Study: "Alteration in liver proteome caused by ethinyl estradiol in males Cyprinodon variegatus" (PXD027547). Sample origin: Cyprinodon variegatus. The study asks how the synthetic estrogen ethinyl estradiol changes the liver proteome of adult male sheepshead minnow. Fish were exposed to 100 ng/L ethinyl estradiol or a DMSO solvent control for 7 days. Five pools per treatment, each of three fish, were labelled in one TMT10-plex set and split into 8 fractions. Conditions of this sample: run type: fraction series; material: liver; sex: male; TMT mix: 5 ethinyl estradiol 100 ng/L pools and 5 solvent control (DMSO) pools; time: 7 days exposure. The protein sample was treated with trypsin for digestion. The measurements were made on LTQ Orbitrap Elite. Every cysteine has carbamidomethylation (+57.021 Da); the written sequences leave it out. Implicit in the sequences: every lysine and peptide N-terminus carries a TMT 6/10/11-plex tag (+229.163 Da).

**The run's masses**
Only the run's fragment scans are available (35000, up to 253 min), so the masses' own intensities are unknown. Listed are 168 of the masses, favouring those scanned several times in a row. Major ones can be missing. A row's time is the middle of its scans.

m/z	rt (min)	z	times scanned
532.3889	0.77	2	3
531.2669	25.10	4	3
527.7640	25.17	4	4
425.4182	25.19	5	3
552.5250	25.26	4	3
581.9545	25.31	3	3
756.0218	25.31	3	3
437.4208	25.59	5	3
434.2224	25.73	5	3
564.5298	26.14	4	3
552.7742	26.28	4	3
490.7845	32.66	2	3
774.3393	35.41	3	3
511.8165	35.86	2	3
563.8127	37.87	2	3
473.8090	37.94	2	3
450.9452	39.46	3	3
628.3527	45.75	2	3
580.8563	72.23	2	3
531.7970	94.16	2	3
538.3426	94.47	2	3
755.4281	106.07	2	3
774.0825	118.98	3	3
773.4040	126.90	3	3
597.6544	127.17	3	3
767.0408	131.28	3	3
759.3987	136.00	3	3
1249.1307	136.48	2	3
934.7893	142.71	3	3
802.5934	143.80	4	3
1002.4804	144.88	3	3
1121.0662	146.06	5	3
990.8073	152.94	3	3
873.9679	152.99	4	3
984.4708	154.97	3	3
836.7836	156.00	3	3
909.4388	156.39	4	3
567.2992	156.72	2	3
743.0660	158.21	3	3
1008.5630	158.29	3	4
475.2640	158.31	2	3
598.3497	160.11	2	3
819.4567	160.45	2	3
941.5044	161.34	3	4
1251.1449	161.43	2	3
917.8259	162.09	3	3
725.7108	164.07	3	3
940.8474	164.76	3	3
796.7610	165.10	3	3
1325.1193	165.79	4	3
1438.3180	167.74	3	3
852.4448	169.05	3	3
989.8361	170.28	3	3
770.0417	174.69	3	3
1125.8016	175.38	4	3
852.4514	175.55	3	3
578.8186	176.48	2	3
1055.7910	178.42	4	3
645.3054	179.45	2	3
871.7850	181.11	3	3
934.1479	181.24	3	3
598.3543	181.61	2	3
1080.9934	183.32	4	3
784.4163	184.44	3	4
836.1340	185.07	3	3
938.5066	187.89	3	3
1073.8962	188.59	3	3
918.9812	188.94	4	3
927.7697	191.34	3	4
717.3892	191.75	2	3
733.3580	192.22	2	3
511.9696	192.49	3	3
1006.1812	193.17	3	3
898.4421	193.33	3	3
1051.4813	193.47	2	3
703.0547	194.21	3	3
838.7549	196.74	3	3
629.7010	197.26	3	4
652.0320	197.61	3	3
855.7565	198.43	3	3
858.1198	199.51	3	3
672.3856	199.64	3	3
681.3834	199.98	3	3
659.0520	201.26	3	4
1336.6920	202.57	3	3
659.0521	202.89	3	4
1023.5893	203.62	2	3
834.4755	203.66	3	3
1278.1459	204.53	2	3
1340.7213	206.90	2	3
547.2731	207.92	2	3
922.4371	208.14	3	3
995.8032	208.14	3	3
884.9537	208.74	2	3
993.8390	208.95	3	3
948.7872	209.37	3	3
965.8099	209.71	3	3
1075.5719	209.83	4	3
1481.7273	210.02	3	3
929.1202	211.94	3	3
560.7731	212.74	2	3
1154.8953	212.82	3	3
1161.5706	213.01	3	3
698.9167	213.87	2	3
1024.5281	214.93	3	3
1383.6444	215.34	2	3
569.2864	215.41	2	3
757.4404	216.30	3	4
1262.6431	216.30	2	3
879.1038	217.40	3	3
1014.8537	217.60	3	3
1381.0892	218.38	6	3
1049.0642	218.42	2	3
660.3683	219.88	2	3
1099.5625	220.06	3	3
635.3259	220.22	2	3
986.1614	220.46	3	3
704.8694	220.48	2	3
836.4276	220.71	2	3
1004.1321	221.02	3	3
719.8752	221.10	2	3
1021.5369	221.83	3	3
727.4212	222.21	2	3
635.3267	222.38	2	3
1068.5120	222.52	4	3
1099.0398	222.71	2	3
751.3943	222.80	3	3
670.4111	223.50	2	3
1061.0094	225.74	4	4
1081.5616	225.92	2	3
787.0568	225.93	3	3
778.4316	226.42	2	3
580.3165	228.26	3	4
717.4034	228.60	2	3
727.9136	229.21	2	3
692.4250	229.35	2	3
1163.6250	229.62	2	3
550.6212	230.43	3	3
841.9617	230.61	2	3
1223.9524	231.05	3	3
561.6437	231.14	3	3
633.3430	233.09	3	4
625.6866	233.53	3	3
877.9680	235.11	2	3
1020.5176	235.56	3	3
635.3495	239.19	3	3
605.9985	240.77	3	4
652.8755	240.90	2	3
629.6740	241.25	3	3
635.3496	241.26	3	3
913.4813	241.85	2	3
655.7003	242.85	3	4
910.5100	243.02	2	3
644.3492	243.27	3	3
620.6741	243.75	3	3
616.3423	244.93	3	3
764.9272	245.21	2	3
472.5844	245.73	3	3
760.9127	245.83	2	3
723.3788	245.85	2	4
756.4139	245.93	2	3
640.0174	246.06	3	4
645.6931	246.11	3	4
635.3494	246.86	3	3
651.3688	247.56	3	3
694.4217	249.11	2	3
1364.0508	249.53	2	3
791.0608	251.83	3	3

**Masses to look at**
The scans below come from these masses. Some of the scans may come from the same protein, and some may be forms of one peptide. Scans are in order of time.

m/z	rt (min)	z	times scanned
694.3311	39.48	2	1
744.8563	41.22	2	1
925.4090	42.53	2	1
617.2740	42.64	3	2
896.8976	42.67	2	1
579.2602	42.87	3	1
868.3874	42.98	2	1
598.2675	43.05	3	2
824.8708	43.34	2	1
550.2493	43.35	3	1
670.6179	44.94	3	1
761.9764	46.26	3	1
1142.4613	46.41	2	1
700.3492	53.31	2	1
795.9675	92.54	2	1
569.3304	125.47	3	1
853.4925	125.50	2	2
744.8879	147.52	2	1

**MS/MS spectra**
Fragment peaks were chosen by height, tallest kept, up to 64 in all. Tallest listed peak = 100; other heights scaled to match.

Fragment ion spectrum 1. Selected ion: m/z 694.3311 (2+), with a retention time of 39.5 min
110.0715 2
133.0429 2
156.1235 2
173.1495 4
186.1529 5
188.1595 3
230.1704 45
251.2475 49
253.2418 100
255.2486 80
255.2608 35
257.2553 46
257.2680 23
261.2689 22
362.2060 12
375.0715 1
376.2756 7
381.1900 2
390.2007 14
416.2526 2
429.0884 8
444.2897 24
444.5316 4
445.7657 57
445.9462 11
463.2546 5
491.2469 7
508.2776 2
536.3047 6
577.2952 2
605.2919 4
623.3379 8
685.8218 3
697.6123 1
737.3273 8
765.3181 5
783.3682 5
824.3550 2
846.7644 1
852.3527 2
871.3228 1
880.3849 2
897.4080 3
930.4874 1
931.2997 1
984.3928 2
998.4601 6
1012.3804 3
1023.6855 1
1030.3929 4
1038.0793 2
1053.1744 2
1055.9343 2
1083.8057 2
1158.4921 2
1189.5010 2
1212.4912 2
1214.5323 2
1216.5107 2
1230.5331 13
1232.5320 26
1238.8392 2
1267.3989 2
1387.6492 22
Best candidate: CTNCSCK [highly likely]
Source protein: Metallothionein (A0A3Q2FS41)
Fragment annotation:
- imm. C(cam), 133.0429
- tag ion, 230.1704
- a1, 362.2060
- y1, 376.2756
- b1, 390.2007
- a2, 463.2546
- b2, 491.2469
- y2, 536.3047
- a3, 577.2952
- b3, 605.2919
- y3, 623.3379
- precursor-17^2+, 685.8218
- a4, 737.3273
- b4, 765.3181
- y4, 783.3682
- a5, 824.3550
- b5, 852.3527
- y5-17, 880.3849
- y5, 897.4080
- a6, 984.3928
- y6, 998.4601
- b6, 1012.3804
- precursor, 1387.6492

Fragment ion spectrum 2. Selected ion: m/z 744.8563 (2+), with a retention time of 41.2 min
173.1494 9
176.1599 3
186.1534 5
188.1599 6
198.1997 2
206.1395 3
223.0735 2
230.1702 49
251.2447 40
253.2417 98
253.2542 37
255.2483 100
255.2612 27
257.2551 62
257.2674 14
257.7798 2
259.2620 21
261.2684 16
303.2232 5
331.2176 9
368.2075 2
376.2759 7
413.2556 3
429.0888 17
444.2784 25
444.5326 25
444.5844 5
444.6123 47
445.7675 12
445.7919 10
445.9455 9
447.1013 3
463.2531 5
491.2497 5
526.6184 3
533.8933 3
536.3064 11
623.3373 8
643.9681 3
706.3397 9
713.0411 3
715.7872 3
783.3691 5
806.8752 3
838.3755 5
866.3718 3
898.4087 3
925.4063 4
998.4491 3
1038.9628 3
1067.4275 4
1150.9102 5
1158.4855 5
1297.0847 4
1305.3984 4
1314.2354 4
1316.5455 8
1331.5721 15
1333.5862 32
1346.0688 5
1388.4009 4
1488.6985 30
Against scan 1, the neutral mass is about 101.05 Da heavier. The peaks in common include scan 1's y1, y2, y3 and y4. Shifted by that mass: scan 1's b1 to 491.2497 (b2 here), b3 to 706.3397 (b4 here), b4 to 866.3718 (b5 here).
Best candidate: TCTNCSCK [highly likely]
Source protein: Metallothionein (A0A3Q2FS41)
Fragment annotation:
- tag ion, 230.1702
- a1, 303.2232
- b1, 331.2176
- y1, 376.2759
- a2, 463.2531
- b2, 491.2497
- y2, 536.3064
- y3, 623.3373
- b4, 706.3397
- y4, 783.3691
- a5, 838.3755
- b5, 866.3718
- y7, 1158.4855
- precursor, 1488.6985

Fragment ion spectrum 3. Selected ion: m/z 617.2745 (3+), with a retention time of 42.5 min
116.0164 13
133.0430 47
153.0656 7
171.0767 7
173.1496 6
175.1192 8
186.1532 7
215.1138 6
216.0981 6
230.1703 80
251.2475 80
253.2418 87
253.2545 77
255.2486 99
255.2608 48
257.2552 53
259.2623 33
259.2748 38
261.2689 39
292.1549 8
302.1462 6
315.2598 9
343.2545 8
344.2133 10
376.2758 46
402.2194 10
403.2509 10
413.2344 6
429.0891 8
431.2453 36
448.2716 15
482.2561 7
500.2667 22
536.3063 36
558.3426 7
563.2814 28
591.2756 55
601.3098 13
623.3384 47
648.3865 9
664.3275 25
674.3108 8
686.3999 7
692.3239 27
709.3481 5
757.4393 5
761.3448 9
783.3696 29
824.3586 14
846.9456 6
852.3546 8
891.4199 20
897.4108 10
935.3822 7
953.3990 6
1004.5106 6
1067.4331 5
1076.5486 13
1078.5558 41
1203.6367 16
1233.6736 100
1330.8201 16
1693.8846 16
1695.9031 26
Compared with scan 2, this peptide measures about 361.10 Da heavier. Recurring here: scan 2's y1, y2, y3 and y4. Moved by the same mass: scan 2's b1 to 692.3239 (b5 here), b2 to 852.3546 (b6 here).
Best candidate: GGSCTCTNCSCK [almost certain]
Source protein: Metallothionein (A0A3Q2FS41)
Fragment annotation:
- imm. C(cam), 133.0430
- tag ion, 230.1703
- b2, 344.2133
- y1, 376.2758
- a3, 403.2509
- b3-18, 413.2344
- b3, 431.2453
- y2, 536.3063
- a4, 563.2814
- b4, 591.2756
- y3, 623.3384
- a5, 664.3275
- b5-18, 674.3108
- b5, 692.3239
- y4, 783.3696
- a6, 824.3586
- b6, 852.3546
- y5, 897.4108
- b7, 953.3990

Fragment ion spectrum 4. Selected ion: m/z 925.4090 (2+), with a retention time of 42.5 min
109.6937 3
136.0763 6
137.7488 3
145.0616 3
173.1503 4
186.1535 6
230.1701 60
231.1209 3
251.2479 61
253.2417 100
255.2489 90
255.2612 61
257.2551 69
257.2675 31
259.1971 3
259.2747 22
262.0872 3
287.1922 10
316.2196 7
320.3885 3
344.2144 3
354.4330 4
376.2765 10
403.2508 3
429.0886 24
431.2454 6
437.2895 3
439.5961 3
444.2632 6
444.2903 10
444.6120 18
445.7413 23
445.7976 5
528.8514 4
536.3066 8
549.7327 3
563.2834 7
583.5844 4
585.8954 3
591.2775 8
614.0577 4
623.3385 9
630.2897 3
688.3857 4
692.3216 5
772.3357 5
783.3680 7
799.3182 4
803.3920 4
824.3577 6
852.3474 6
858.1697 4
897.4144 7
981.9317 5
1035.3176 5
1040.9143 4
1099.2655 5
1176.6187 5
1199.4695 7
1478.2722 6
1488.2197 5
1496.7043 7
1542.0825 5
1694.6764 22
Same neutral mass as scan 3, at another charge and at about the same time. The peaks in common include scan 3's b4, b5, b6, y1, y2, y3, y4 and y5.
Best candidate: GGSCTCTNCSCK [highly likely]
Source protein: Metallothionein (A0A3Q2FS41)
Fragment annotation:
- tag ion, 230.1701
- a1, 259.1971
- b1, 287.1922
- a2, 316.2196
- b2, 344.2144
- y1, 376.2765
- a3, 403.2508
- b3, 431.2454
- y2, 536.3066
- a4, 563.2834
- b4, 591.2775
- y3, 623.3385
- b5, 692.3216
- y4, 783.3680
- a6, 824.3577
- b6, 852.3474
- y5, 897.4144

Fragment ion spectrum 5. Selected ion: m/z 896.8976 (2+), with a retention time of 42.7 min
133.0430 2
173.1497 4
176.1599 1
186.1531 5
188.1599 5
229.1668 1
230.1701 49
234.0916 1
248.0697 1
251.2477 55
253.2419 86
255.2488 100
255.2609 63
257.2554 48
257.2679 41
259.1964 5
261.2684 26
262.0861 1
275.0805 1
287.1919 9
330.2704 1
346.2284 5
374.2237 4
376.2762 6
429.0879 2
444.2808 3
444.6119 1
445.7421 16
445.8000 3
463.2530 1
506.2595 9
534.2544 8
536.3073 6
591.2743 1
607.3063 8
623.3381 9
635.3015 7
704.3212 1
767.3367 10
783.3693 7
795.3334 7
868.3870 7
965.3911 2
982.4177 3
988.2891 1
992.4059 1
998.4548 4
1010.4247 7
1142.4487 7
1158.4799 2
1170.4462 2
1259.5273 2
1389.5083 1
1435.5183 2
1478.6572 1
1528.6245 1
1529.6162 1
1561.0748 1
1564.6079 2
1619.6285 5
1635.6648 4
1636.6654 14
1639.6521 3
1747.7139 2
Compared with scan 3, this peptide measures about 57.02 Da lighter. Recurring here: that scan's y1, y2, y3 and y4. Shifted by that mass: scan 3's b2 to 287.1919 (b1 here), b3 to 374.2237 (b2 here), b4 to 534.2544 (b3 here), b5 to 635.3015 (b4 here), b6 to 795.3334 (b5 here).
Best candidate: GSCTCTNCSCK [highly likely]
Source protein: Metallothionein (A0A3Q2FS41)
Fragment annotation:
- imm. C(cam), 133.0430
- tag ion, 230.1701
- a1, 259.1964
- b1, 287.1919
- a2, 346.2284
- b2, 374.2237
- y1, 376.2762
- a3, 506.2595
- b3, 534.2544
- y2, 536.3073
- a4, 607.3063
- y3, 623.3381
- b4, 635.3015
- a5, 767.3367
- y4, 783.3693
- b5, 795.3334
- b7-18, 992.4059
- y6, 998.4548
- b7, 1010.4247
- y7, 1158.4799
- b8, 1170.4462
- y8, 1259.5273

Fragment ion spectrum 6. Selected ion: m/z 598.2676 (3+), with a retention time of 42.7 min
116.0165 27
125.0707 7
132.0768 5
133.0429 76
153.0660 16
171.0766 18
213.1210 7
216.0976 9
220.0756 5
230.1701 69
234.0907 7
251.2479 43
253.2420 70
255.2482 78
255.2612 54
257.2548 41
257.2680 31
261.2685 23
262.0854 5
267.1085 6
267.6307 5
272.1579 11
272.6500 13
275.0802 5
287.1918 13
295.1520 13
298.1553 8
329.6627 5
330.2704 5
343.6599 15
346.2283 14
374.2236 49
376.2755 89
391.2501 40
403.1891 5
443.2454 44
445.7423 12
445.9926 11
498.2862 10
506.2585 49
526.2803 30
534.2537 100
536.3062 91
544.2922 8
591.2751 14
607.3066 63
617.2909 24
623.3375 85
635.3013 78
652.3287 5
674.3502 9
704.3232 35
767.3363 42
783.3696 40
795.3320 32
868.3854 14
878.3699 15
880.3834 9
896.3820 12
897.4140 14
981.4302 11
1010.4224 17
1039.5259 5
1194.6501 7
Same neutral mass as scan 5, in a different charge state and at about the same time. Recurring here: scan 5's b3, b4, b5, b7, y1, y2, y3 and y4.
Best candidate: GSCTCTNCSCK [almost certain]
Source protein: Metallothionein (A0A3Q2FS41)
Fragment annotation:
- imm. C(cam), 133.0429
- internal-TN, 216.0976
- tag ion, 230.1701
- internal-CT-28, 234.0907
- internal-CT, 262.0854
- internal-NC, 275.0802
- b1, 287.1918
- a2, 346.2283
- b2, 374.2236
- y1, 376.2755
- a3, 506.2585
- b3, 534.2537
- y2, 536.3062
- a4, 607.3066
- b4-18, 617.2909
- y3, 623.3375
- b4, 635.3013
- a5, 767.3363
- y4, 783.3696
- b5, 795.3320
- a6, 868.3854
- b6-18, 878.3699
- y5-17, 880.3834
- b6, 896.3820
- y5, 897.4140
- y6-17, 981.4302
- b7, 1010.4224

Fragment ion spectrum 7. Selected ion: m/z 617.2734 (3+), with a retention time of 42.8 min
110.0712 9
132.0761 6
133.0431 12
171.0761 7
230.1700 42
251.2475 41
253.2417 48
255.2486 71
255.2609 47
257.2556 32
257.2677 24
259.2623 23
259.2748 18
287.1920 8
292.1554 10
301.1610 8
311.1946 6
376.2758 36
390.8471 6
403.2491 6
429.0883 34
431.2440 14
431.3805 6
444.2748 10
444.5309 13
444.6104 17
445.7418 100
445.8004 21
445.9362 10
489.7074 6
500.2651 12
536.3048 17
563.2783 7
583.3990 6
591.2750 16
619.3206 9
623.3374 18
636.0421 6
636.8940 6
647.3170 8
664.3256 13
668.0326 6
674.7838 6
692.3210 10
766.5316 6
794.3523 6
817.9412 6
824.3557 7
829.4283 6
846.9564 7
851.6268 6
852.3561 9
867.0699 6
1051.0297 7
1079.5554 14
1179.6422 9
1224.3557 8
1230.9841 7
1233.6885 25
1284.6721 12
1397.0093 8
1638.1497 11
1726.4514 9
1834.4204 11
The same precursor as scan 3 and at about the same time. The peaks in common include that scan's b3, b4, b5, b6, y1, y2 and y3.
Best candidate: GGSCTCTNCSCK [highly likely]
Source protein: Metallothionein (A0A3Q2FS41)
Fragment annotation:
- imm. C(cam), 133.0431
- tag ion, 230.1700
- b1, 287.1920
- y1, 376.2758
- a3, 403.2491
- b3, 431.2440
- y2, 536.3048
- a4, 563.2783
- b4, 591.2750
- y3, 623.3374
- a5, 664.3256
- b5, 692.3210
- a6, 824.3557
- b6, 852.3561

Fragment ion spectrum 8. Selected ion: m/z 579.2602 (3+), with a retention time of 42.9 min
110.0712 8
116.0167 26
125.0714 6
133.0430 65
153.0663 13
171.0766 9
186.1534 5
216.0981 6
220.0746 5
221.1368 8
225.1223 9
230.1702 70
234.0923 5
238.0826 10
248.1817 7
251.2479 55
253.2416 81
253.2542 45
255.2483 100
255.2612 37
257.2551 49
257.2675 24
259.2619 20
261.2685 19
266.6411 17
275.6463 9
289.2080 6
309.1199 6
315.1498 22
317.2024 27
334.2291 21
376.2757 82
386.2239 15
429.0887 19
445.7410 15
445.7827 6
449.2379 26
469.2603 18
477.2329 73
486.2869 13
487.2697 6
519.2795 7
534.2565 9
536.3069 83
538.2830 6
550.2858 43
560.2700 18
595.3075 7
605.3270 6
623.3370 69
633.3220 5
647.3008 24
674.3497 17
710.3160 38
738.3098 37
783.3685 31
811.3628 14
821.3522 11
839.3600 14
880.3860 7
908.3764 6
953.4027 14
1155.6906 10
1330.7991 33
Compared with scan 5, this peptide measures about 57.02 Da lighter. Recurring here: scan 5's y1, y2, y3 and y4. Moved by the same mass: scan 5's b2 to 317.2024 (b1 here), b3 to 477.2329 (b2 here), b5 to 738.3098 (b4 here), b7 to 953.4027 (b6 here).
Best candidate: SCTCTNCSCK [almost certain]
Source protein: Metallothionein (A0A3Q2FS41)
Fragment annotation:
- imm. C(cam), 133.0430
- tag ion, 230.1702
- a1, 289.2080
- b1, 317.2024
- y1, 376.2757
- a2, 449.2379
- b2, 477.2329
- y2-17, 519.2795
- y2, 536.3069
- a3, 550.2858
- b3-18, 560.2700
- y3-18, 605.3270
- y3, 623.3370
- a4, 710.3160
- b4, 738.3098
- y4, 783.3685
- a5, 811.3628
- b5-18, 821.3522
- b5, 839.3600
- y5-17, 880.3860
- b6, 953.4027

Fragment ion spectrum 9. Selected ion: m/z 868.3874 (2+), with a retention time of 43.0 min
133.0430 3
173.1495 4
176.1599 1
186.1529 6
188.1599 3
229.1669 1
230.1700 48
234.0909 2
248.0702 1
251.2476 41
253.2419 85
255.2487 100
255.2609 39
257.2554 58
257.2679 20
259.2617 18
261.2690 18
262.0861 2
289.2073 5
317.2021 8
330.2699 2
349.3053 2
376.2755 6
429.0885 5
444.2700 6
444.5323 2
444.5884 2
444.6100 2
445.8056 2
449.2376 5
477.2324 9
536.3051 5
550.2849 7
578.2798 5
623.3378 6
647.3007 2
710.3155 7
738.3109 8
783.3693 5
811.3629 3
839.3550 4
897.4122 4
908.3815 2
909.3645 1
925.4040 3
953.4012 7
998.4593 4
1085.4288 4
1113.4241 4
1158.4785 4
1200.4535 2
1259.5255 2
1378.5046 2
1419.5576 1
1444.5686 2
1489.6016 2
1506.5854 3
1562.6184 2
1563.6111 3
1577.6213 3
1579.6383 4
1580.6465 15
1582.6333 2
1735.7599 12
Same neutral mass as scan 8, at another charge and at about the same time. The peaks in common include that scan's b2, b4, b5, b6, y1, y2, y3 and y4.
Best candidate: SCTCTNCSCK [almost certain]
Source protein: Metallothionein (A0A3Q2FS41)
Fragment annotation:
- imm. C(cam), 133.0430
- tag ion, 230.1700
- a1, 289.2073
- b1, 317.2021
- y1, 376.2755
- a2, 449.2376
- b2, 477.2324
- y2, 536.3051
- a3, 550.2849
- b3, 578.2798
- y3, 623.3378
- a4, 710.3155
- b4, 738.3109
- y4, 783.3693
- a5, 811.3629
- b5, 839.3550
- y5, 897.4122
- a6, 925.4040
- b6, 953.4012
- y6, 998.4593
- b7, 1113.4241
- y7, 1158.4785
- b8, 1200.4535
- y8, 1259.5255
- y9, 1419.5576
- precursor, 1735.7599

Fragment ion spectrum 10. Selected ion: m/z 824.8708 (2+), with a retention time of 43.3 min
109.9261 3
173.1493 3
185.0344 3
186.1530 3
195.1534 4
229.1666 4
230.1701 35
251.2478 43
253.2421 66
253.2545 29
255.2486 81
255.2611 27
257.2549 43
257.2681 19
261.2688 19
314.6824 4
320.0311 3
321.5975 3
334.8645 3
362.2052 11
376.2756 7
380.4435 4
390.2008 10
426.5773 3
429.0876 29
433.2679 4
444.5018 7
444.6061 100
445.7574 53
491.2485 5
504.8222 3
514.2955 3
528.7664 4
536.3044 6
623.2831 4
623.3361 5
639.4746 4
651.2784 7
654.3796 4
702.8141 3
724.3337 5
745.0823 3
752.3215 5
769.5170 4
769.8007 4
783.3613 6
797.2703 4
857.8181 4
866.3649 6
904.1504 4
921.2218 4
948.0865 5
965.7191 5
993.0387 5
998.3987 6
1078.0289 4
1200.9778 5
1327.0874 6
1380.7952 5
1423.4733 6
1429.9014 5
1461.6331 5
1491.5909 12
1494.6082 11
Against scan 8, the neutral mass is about 87.03 Da lighter. Recurring here: that scan's y1, y2, y3 and y4. Moved by the same mass: scan 8's b2 to 390.2008 (b1 here), b4 to 651.2784 (b3 here), b5 to 752.3215 (b4 here), b6 to 866.3649 (b5 here).
Best candidate: CTCTNCSCK [highly likely]
Source protein: Metallothionein (A0A3Q2FS41)
Fragment annotation:
- tag ion, 230.1701
- a1, 362.2052
- y1, 376.2756
- b1, 390.2008
- b2, 491.2485
- y2, 536.3044
- a3, 623.2831
- y3, 623.3361
- b3, 651.2784
- a4, 724.3337
- b4, 752.3215
- y4, 783.3613
- b5, 866.3649

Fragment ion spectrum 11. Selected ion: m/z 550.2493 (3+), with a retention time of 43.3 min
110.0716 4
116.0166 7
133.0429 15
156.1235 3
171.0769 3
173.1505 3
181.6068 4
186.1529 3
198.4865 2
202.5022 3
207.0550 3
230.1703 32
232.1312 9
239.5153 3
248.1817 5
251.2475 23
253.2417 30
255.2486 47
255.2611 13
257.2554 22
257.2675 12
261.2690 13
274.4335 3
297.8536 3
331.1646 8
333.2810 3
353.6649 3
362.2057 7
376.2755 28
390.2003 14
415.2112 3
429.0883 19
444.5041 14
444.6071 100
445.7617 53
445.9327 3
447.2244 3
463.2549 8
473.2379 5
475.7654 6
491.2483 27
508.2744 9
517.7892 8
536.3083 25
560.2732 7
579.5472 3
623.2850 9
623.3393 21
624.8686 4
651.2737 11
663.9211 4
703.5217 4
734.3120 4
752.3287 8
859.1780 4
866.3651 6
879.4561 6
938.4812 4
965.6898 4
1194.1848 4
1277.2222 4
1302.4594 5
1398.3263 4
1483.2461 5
The same neutral mass as scan 10, at another charge and at about the same time. The peaks in common include that scan's b1, b2, b3, b4, b5, y1, y2 and y3.
Best candidate: CTCTNCSCK [almost certain]
Source protein: Metallothionein (A0A3Q2FS41)
Fragment annotation:
- imm. C(cam), 133.0429
- tag ion, 230.1703
- a1, 362.2057
- y1, 376.2755
- b1, 390.2003
- a2, 463.2549
- b2-18, 473.2379
- b2, 491.2483
- y2, 536.3083
- a3, 623.2850
- y3, 623.3393
- b3, 651.2737
- b4-18, 734.3120
- b4, 752.3287
- b5, 866.3651

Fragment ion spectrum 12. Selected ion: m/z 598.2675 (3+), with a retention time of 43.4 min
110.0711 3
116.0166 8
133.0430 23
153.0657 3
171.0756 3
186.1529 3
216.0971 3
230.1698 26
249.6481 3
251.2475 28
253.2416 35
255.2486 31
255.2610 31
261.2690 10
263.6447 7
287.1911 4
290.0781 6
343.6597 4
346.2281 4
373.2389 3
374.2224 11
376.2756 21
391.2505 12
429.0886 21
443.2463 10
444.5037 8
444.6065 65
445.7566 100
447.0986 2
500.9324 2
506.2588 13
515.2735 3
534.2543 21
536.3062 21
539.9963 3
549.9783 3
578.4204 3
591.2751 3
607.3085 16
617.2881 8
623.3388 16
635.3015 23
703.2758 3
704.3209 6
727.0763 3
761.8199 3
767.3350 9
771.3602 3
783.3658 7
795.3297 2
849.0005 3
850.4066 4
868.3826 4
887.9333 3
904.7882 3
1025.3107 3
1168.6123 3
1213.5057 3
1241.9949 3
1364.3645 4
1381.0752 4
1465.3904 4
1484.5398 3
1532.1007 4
The same neutral mass as scan 5, in a different charge state. Recurring here: that scan's b2, b3, b4, b5, y1, y2, y3 and y4.
Best candidate: GSCTCTNCSCK [almost certain]
Source protein: Metallothionein (A0A3Q2FS41)
Fragment annotation:
- imm. C(cam), 133.0430
- tag ion, 230.1698
- b1, 287.1911
- a2, 346.2281
- b2, 374.2224
- y1, 376.2756
- a3, 506.2588
- b3, 534.2543
- y2, 536.3062
- a4, 607.3085
- b4-18, 617.2881
- y3, 623.3388
- b4, 635.3015
- a5, 767.3350
- y4, 783.3658
- b5, 795.3297

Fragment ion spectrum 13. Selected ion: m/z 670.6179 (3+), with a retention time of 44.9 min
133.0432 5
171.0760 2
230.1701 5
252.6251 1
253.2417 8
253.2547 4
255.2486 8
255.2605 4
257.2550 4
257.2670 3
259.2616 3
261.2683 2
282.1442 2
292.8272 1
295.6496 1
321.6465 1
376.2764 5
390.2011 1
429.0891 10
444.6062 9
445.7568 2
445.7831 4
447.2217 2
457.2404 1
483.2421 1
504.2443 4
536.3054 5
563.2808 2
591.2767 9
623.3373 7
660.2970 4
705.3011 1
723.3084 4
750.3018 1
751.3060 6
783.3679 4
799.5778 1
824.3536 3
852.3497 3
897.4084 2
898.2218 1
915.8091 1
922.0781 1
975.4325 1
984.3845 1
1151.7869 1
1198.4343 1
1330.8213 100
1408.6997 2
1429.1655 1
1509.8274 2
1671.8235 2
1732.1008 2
Against scan 4, the neutral mass is about 160.03 Da heavier. The peaks in common include that scan's y1, y2, y3, y4 and y5. Shifted by that mass: scan 4's b1 to 447.2217 (b2 here), b2 to 504.2443 (b3 here), b3 to 591.2767 (b4 here), b4 to 751.3060 (b5 here), b5 to 852.3497 (b6 here).
Best candidate: CGGSCTCTNCSCK [almost certain]
Source protein: Metallothionein (A0A3Q2FS41)
Fragment annotation:
- imm. C(cam), 133.0432
- tag ion, 230.1701
- y1, 376.2764
- b1, 390.2011
- b2, 447.2217
- b3, 504.2443
- y2, 536.3054
- a4, 563.2808
- b4, 591.2767
- y3, 623.3373
- a5, 723.3084
- b5, 751.3060
- y4, 783.3679
- a6, 824.3536
- b6, 852.3497
- y5, 897.4084

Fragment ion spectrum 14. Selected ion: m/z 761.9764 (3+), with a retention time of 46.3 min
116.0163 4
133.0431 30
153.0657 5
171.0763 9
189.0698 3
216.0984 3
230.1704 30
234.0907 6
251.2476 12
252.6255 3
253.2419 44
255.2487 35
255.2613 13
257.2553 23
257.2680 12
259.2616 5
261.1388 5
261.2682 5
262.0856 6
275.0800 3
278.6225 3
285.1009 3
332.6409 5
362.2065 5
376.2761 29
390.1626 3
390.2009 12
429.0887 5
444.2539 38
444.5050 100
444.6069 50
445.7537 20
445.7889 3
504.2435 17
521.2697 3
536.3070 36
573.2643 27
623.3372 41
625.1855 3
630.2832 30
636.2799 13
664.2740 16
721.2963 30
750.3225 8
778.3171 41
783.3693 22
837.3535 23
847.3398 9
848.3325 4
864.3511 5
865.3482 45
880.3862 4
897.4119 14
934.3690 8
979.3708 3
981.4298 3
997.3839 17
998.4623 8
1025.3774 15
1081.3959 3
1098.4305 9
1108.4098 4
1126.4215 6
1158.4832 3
Compared with scan 13, this peptide measures about 274.08 Da heavier. Recurring here: that scan's b1, y1, y2, y3, y4 and y5. Moved by the same mass: that scan's b2 to 721.2963 (b4 here), b3 to 778.3171 (b5 here), b4 to 865.3482 (b6 here), b5 to 1025.3774 (b7 here), b6 to 1126.4215 (b8 here).
Best candidate: CNCGGSCTCTNCSCK [almost certain]
Source protein: Metallothionein (A0A3Q2FS41)
Fragment annotation:
- imm. C(cam), 133.0431
- internal-TN, 216.0984
- tag ion, 230.1704
- internal-CT-28, 234.0907
- internal-CT, 262.0856
- internal-NC, 275.0800
- a1, 362.2065
- y1, 376.2761
- b1, 390.2009
- b2, 504.2435
- y2, 536.3070
- y3, 623.3372
- a3, 636.2799
- b3, 664.2740
- b4, 721.2963
- a5, 750.3225
- b5, 778.3171
- y4, 783.3693
- a6, 837.3535
- b6-18, 847.3398
- b6, 865.3482
- y5-17, 880.3862
- y5, 897.4119
- y6-17, 981.4298
- a7, 997.3839
- y6, 998.4623
- b7, 1025.3774
- a8, 1098.4305
- b8-18, 1108.4098
- b8, 1126.4215
- y7, 1158.4832

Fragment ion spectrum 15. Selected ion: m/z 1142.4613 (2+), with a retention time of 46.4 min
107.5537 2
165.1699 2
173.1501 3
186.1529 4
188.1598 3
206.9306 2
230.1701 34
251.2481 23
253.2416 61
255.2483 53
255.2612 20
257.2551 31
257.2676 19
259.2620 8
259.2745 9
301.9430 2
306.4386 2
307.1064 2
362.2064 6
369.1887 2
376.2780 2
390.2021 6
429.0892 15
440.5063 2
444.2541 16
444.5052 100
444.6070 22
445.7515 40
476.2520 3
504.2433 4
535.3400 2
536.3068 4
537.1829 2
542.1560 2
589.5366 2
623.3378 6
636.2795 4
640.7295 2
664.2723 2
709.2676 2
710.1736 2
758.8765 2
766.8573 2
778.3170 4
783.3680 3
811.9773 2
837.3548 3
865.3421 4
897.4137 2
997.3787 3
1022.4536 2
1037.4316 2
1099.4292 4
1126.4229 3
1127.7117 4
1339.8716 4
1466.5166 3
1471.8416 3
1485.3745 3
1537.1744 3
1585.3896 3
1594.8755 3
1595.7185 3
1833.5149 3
The same neutral mass as scan 14, at another charge and at about the same time. Recurring here: that scan's b5, b6, b8, y1, y2, y3, y4 and y5.
Best candidate: CNCGGSCTCTNCSCK [highly likely]
Source protein: Metallothionein (A0A3Q2FS41)
Fragment annotation:
- tag ion, 230.1701
- a1, 362.2064
- y1, 376.2780
- b1, 390.2021
- a2, 476.2520
- b2, 504.2433
- y2, 536.3068
- y3, 623.3378
- a3, 636.2795
- b3, 664.2723
- b5, 778.3170
- y4, 783.3680
- a6, 837.3548
- b6, 865.3421
- y5, 897.4137
- b8, 1126.4229

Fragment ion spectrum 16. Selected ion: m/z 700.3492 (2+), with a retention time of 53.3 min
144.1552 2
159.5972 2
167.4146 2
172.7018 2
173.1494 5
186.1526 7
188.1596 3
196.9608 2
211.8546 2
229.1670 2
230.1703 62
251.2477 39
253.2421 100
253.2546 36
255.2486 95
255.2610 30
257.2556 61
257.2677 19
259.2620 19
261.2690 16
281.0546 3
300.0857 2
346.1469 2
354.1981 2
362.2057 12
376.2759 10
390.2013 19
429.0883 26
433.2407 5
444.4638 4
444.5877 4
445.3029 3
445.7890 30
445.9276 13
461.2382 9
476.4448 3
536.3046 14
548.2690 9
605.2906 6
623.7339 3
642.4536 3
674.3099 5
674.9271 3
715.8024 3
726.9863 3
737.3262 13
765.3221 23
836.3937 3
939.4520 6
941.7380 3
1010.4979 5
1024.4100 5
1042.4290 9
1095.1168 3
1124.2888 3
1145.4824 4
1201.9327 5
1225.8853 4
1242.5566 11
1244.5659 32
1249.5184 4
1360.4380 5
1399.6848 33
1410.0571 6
Best candidate: CASGCVCK [highly likely]
Source protein: Metallothionein (A0A3Q2FS41)
Fragment annotation:
- tag ion, 230.1703
- a1, 362.2057
- y1, 376.2759
- b1, 390.2013
- a2, 433.2407
- b2, 461.2382
- y2, 536.3046
- b3, 548.2690
- b4, 605.2906
- a5, 737.3262
- b5, 765.3221
- y6, 939.4520
- y7, 1010.4979
- b7, 1024.4100
- precursor, 1399.6848

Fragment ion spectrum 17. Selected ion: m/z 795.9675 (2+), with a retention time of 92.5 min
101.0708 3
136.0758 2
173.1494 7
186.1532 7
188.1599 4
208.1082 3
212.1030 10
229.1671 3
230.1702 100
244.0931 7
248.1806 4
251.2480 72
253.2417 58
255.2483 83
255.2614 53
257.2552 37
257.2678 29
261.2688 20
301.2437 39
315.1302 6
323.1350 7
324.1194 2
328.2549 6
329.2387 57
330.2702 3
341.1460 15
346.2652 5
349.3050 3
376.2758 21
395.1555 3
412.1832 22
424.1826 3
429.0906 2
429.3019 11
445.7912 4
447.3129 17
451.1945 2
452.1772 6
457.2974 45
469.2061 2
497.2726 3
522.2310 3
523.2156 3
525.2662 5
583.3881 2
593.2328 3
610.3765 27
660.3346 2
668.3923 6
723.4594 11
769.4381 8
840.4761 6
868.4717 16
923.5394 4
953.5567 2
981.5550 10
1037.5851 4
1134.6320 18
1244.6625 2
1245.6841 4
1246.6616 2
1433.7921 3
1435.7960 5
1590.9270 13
Best candidate: VQPNEAIYAK [almost certain]
Source protein: Glucose-6-phosphate 1-dehydrogenase (A0A3Q2D628)
Fragment annotation:
- imm. Q, 101.0708
- imm. Y, 136.0758
- tag ion, 230.1702
- a1, 301.2437
- internal-NEA, 315.1302
- internal-PNE-18, 323.1350
- b1, 329.2387
- internal-PNE, 341.1460
- y1, 376.2758
- internal-PNEA, 412.1832
- a2, 429.3019
- y2, 447.3129
- b2, 457.2974
- internal-QPNE, 469.2061
- internal-PNEAI, 525.2662
- y3, 610.3765
- b4, 668.3923
- y4, 723.4594
- a6, 840.4761
- b6, 868.4717
- y6, 923.5394
- a7, 953.5567
- b7, 981.5550
- y7, 1037.5851
- y8, 1134.6320
- precursor, 1590.9270

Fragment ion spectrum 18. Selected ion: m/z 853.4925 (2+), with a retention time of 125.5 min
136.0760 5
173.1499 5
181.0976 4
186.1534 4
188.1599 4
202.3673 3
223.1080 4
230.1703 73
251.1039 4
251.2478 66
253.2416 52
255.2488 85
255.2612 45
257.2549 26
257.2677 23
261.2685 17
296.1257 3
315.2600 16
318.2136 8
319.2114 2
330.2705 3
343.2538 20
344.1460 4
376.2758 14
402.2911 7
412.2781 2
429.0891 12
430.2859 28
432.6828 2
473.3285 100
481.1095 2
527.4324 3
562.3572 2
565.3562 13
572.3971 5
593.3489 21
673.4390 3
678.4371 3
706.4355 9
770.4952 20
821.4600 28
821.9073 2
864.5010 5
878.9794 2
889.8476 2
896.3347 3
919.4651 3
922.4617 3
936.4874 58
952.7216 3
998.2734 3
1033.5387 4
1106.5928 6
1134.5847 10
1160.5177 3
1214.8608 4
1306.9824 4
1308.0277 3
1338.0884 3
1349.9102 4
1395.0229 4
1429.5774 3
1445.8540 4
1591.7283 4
Best candidate: LSYLDDPTVPK [almost certain]
Source protein: Glucose-6-phosphate 1-dehydrogenase (A0A3Q2D628)
Fragment annotation:
- imm. Y, 136.0760
- internal-SY-28, 223.1080
- tag ion, 230.1703
- internal-SY, 251.1039
- a1, 315.2600
- b1, 343.2538
- internal-LDD, 344.1460
- y1, 376.2758
- a2, 402.2911
- b2-18, 412.2781
- b2, 430.2859
- y2, 473.3285
- a3, 565.3562
- y3, 572.3971
- b3, 593.3489
- y4, 673.4390
- a4, 678.4371
- b4, 706.4355
- y5, 770.4952
- b5, 821.4600
- b6, 936.4874
- b7, 1033.5387
- a8, 1106.5928
- b8, 1134.5847

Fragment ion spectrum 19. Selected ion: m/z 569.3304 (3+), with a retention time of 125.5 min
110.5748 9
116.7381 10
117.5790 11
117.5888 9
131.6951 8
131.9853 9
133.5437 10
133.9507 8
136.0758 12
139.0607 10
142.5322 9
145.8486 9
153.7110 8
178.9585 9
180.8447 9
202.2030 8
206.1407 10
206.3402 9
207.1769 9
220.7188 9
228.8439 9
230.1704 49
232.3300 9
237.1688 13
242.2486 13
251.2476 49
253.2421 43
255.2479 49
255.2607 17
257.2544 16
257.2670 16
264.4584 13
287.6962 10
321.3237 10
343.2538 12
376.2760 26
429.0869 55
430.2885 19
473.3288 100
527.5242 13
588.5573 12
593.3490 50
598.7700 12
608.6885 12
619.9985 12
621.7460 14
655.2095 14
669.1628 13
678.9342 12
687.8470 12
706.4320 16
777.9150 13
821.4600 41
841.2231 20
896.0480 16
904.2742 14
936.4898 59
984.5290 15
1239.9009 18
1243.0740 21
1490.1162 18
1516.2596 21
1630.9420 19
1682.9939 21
The same neutral mass as scan 18, in a different charge state and at about the same time. Shared peaks include that scan's b1, b2, b3, b4, b5, b6, y1 and y2.
Best candidate: LSYLDDPTVPK [almost certain]
Source protein: Glucose-6-phosphate 1-dehydrogenase (A0A3Q2D628)
Fragment annotation:
- imm. Y, 136.0758
- tag ion, 230.1704
- y2^2+, 237.1688
- b1, 343.2538
- y1, 376.2760
- b2, 430.2885
- y2, 473.3288
- b3, 593.3490
- b4, 706.4320
- b5, 821.4600
- b6, 936.4898

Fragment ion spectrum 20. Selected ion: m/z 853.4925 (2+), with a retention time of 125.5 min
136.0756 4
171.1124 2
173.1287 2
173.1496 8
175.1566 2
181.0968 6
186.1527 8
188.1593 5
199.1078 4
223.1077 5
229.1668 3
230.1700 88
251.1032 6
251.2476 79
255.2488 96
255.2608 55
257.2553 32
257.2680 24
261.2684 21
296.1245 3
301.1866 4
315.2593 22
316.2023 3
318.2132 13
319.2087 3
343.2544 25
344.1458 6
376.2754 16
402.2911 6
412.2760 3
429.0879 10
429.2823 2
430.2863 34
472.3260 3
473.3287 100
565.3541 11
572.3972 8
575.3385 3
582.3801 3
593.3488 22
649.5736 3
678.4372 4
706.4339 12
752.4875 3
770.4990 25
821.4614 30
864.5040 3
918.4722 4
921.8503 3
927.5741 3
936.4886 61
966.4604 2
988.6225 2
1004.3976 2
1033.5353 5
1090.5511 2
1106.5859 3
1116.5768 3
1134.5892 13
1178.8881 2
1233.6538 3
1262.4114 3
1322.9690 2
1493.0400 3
Same precursor as scan 18 and at about the same time. Shared peaks include that scan's b5, b6, b7, b8, y1, y2, y3 and y5.
Best candidate: LSYLDDPTVPK [almost certain]
Source protein: Glucose-6-phosphate 1-dehydrogenase (A0A3Q2D628)
Fragment annotation:
- imm. Y, 136.0756
- internal-PT-28, 171.1124
- internal-PT-18, 181.0968
- internal-PT, 199.1078
- internal-SY-28, 223.1077
- tag ion, 230.1700
- internal-SY, 251.1032
- a1, 315.2593
- b1, 343.2544
- internal-LDD, 344.1458
- y1, 376.2754
- a2, 402.2911
- b2-18, 412.2760
- b2, 430.2863
- y2, 473.3287
- a3, 565.3541
- y3, 572.3972
- b3-18, 575.3385
- b3, 593.3488
- a4, 678.4372
- b4, 706.4339
- y5-18, 752.4875
- y5, 770.4990
- b5, 821.4614
- b6-18, 918.4722
- b6, 936.4886
- b7, 1033.5353
- a8, 1106.5859
- b8-18, 1116.5768
- b8, 1134.5892
- b9, 1233.6538

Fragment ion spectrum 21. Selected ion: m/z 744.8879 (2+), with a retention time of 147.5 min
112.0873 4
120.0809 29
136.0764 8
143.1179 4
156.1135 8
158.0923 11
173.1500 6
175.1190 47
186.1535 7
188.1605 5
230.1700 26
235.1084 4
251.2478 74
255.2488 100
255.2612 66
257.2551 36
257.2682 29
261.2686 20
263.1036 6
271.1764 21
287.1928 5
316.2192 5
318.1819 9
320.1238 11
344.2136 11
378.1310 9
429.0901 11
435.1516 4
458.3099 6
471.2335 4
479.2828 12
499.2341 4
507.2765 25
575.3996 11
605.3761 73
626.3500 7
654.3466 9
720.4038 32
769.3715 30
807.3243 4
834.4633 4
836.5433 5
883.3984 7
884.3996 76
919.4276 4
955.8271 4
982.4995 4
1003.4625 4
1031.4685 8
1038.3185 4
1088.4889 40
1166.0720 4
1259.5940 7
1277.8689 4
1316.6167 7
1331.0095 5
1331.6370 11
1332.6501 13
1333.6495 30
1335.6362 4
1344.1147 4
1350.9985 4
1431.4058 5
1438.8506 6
Best candidate: GGYFDDFGIIR [almost certain]
Source protein: Glucose-6-phosphate 1-dehydrogenase (A0A3Q2D628)
Fragment annotation:
- imm. R-17, 112.0873
- imm. F, 120.0809
- imm. Y, 136.0764
- y1-17, 158.0923
- y1, 175.1190
- tag ion, 230.1700
- internal-FD-28, 235.1084
- internal-FD, 263.1036
- y2-17, 271.1764
- b1, 287.1928
- a2, 316.2192
- internal-FGI, 318.1819
- internal-DFG, 320.1238
- b2, 344.2136
- internal-FDD, 378.1310
- internal-DDFG, 435.1516
- y4, 458.3099
- a3, 479.2828
- b3, 507.2765
- y5, 605.3761
- a4, 626.3500
- b4, 654.3466
- y6, 720.4038
- b5, 769.3715
- b6, 884.3996
- y8, 982.4995
- b7, 1031.4685
- b8, 1088.4889

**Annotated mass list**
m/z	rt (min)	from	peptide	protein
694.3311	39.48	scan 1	CTNCSCK	Metallothionein (A0A3Q2FS41)
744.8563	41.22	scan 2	TCTNCSCK	Metallothionein (A0A3Q2FS41)
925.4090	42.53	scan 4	GGSCTCTNCSCK	Metallothionein (A0A3Q2FS41)
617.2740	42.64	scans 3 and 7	GGSCTCTNCSCK	Metallothionein (A0A3Q2FS41)
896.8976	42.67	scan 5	GSCTCTNCSCK	Metallothionein (A0A3Q2FS41)
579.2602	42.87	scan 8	SCTCTNCSCK	Metallothionein (A0A3Q2FS41)
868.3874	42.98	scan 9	SCTCTNCSCK	Metallothionein (A0A3Q2FS41)
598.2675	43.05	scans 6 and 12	GSCTCTNCSCK	Metallothionein (A0A3Q2FS41)
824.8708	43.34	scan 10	CTCTNCSCK	Metallothionein (A0A3Q2FS41)
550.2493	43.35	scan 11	CTCTNCSCK	Metallothionein (A0A3Q2FS41)
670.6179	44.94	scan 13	CGGSCTCTNCSCK	Metallothionein (A0A3Q2FS41)
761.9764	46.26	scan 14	CNCGGSCTCTNCSCK	Metallothionein (A0A3Q2FS41)
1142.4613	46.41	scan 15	CNCGGSCTCTNCSCK	Metallothionein (A0A3Q2FS41)
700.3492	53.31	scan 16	CASGCVCK	Metallothionein (A0A3Q2FS41)
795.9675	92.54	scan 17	VQPNEAIYAK	Glucose-6-phosphate 1-dehydrogenase (A0A3Q2D628)
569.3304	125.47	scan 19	LSYLDDPTVPK	Glucose-6-phosphate 1-dehydrogenase (A0A3Q2D628)
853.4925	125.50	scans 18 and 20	LSYLDDPTVPK	Glucose-6-phosphate 1-dehydrogenase (A0A3Q2D628)
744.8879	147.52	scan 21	GGYFDDFGIIR	Glucose-6-phosphate 1-dehydrogenase (A0A3Q2D628)

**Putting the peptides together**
- Scans 1, 2, 3, 4, 5, 6, 7, 8, 9, 10, 11, 12, 13, 14, 15 and 16: 9 peptides of Metallothionein (A0A3Q2FS41). These scans cover residues 11-25 and 41-48 of its 58 residues.
- Scans 17, 18, 19, 20 and 21: 3 peptides of Glucose-6-phosphate 1-dehydrogenase (A0A3Q2D628). These scans cover residues 245-255, 318-328 and 392-401 of its 513 residues.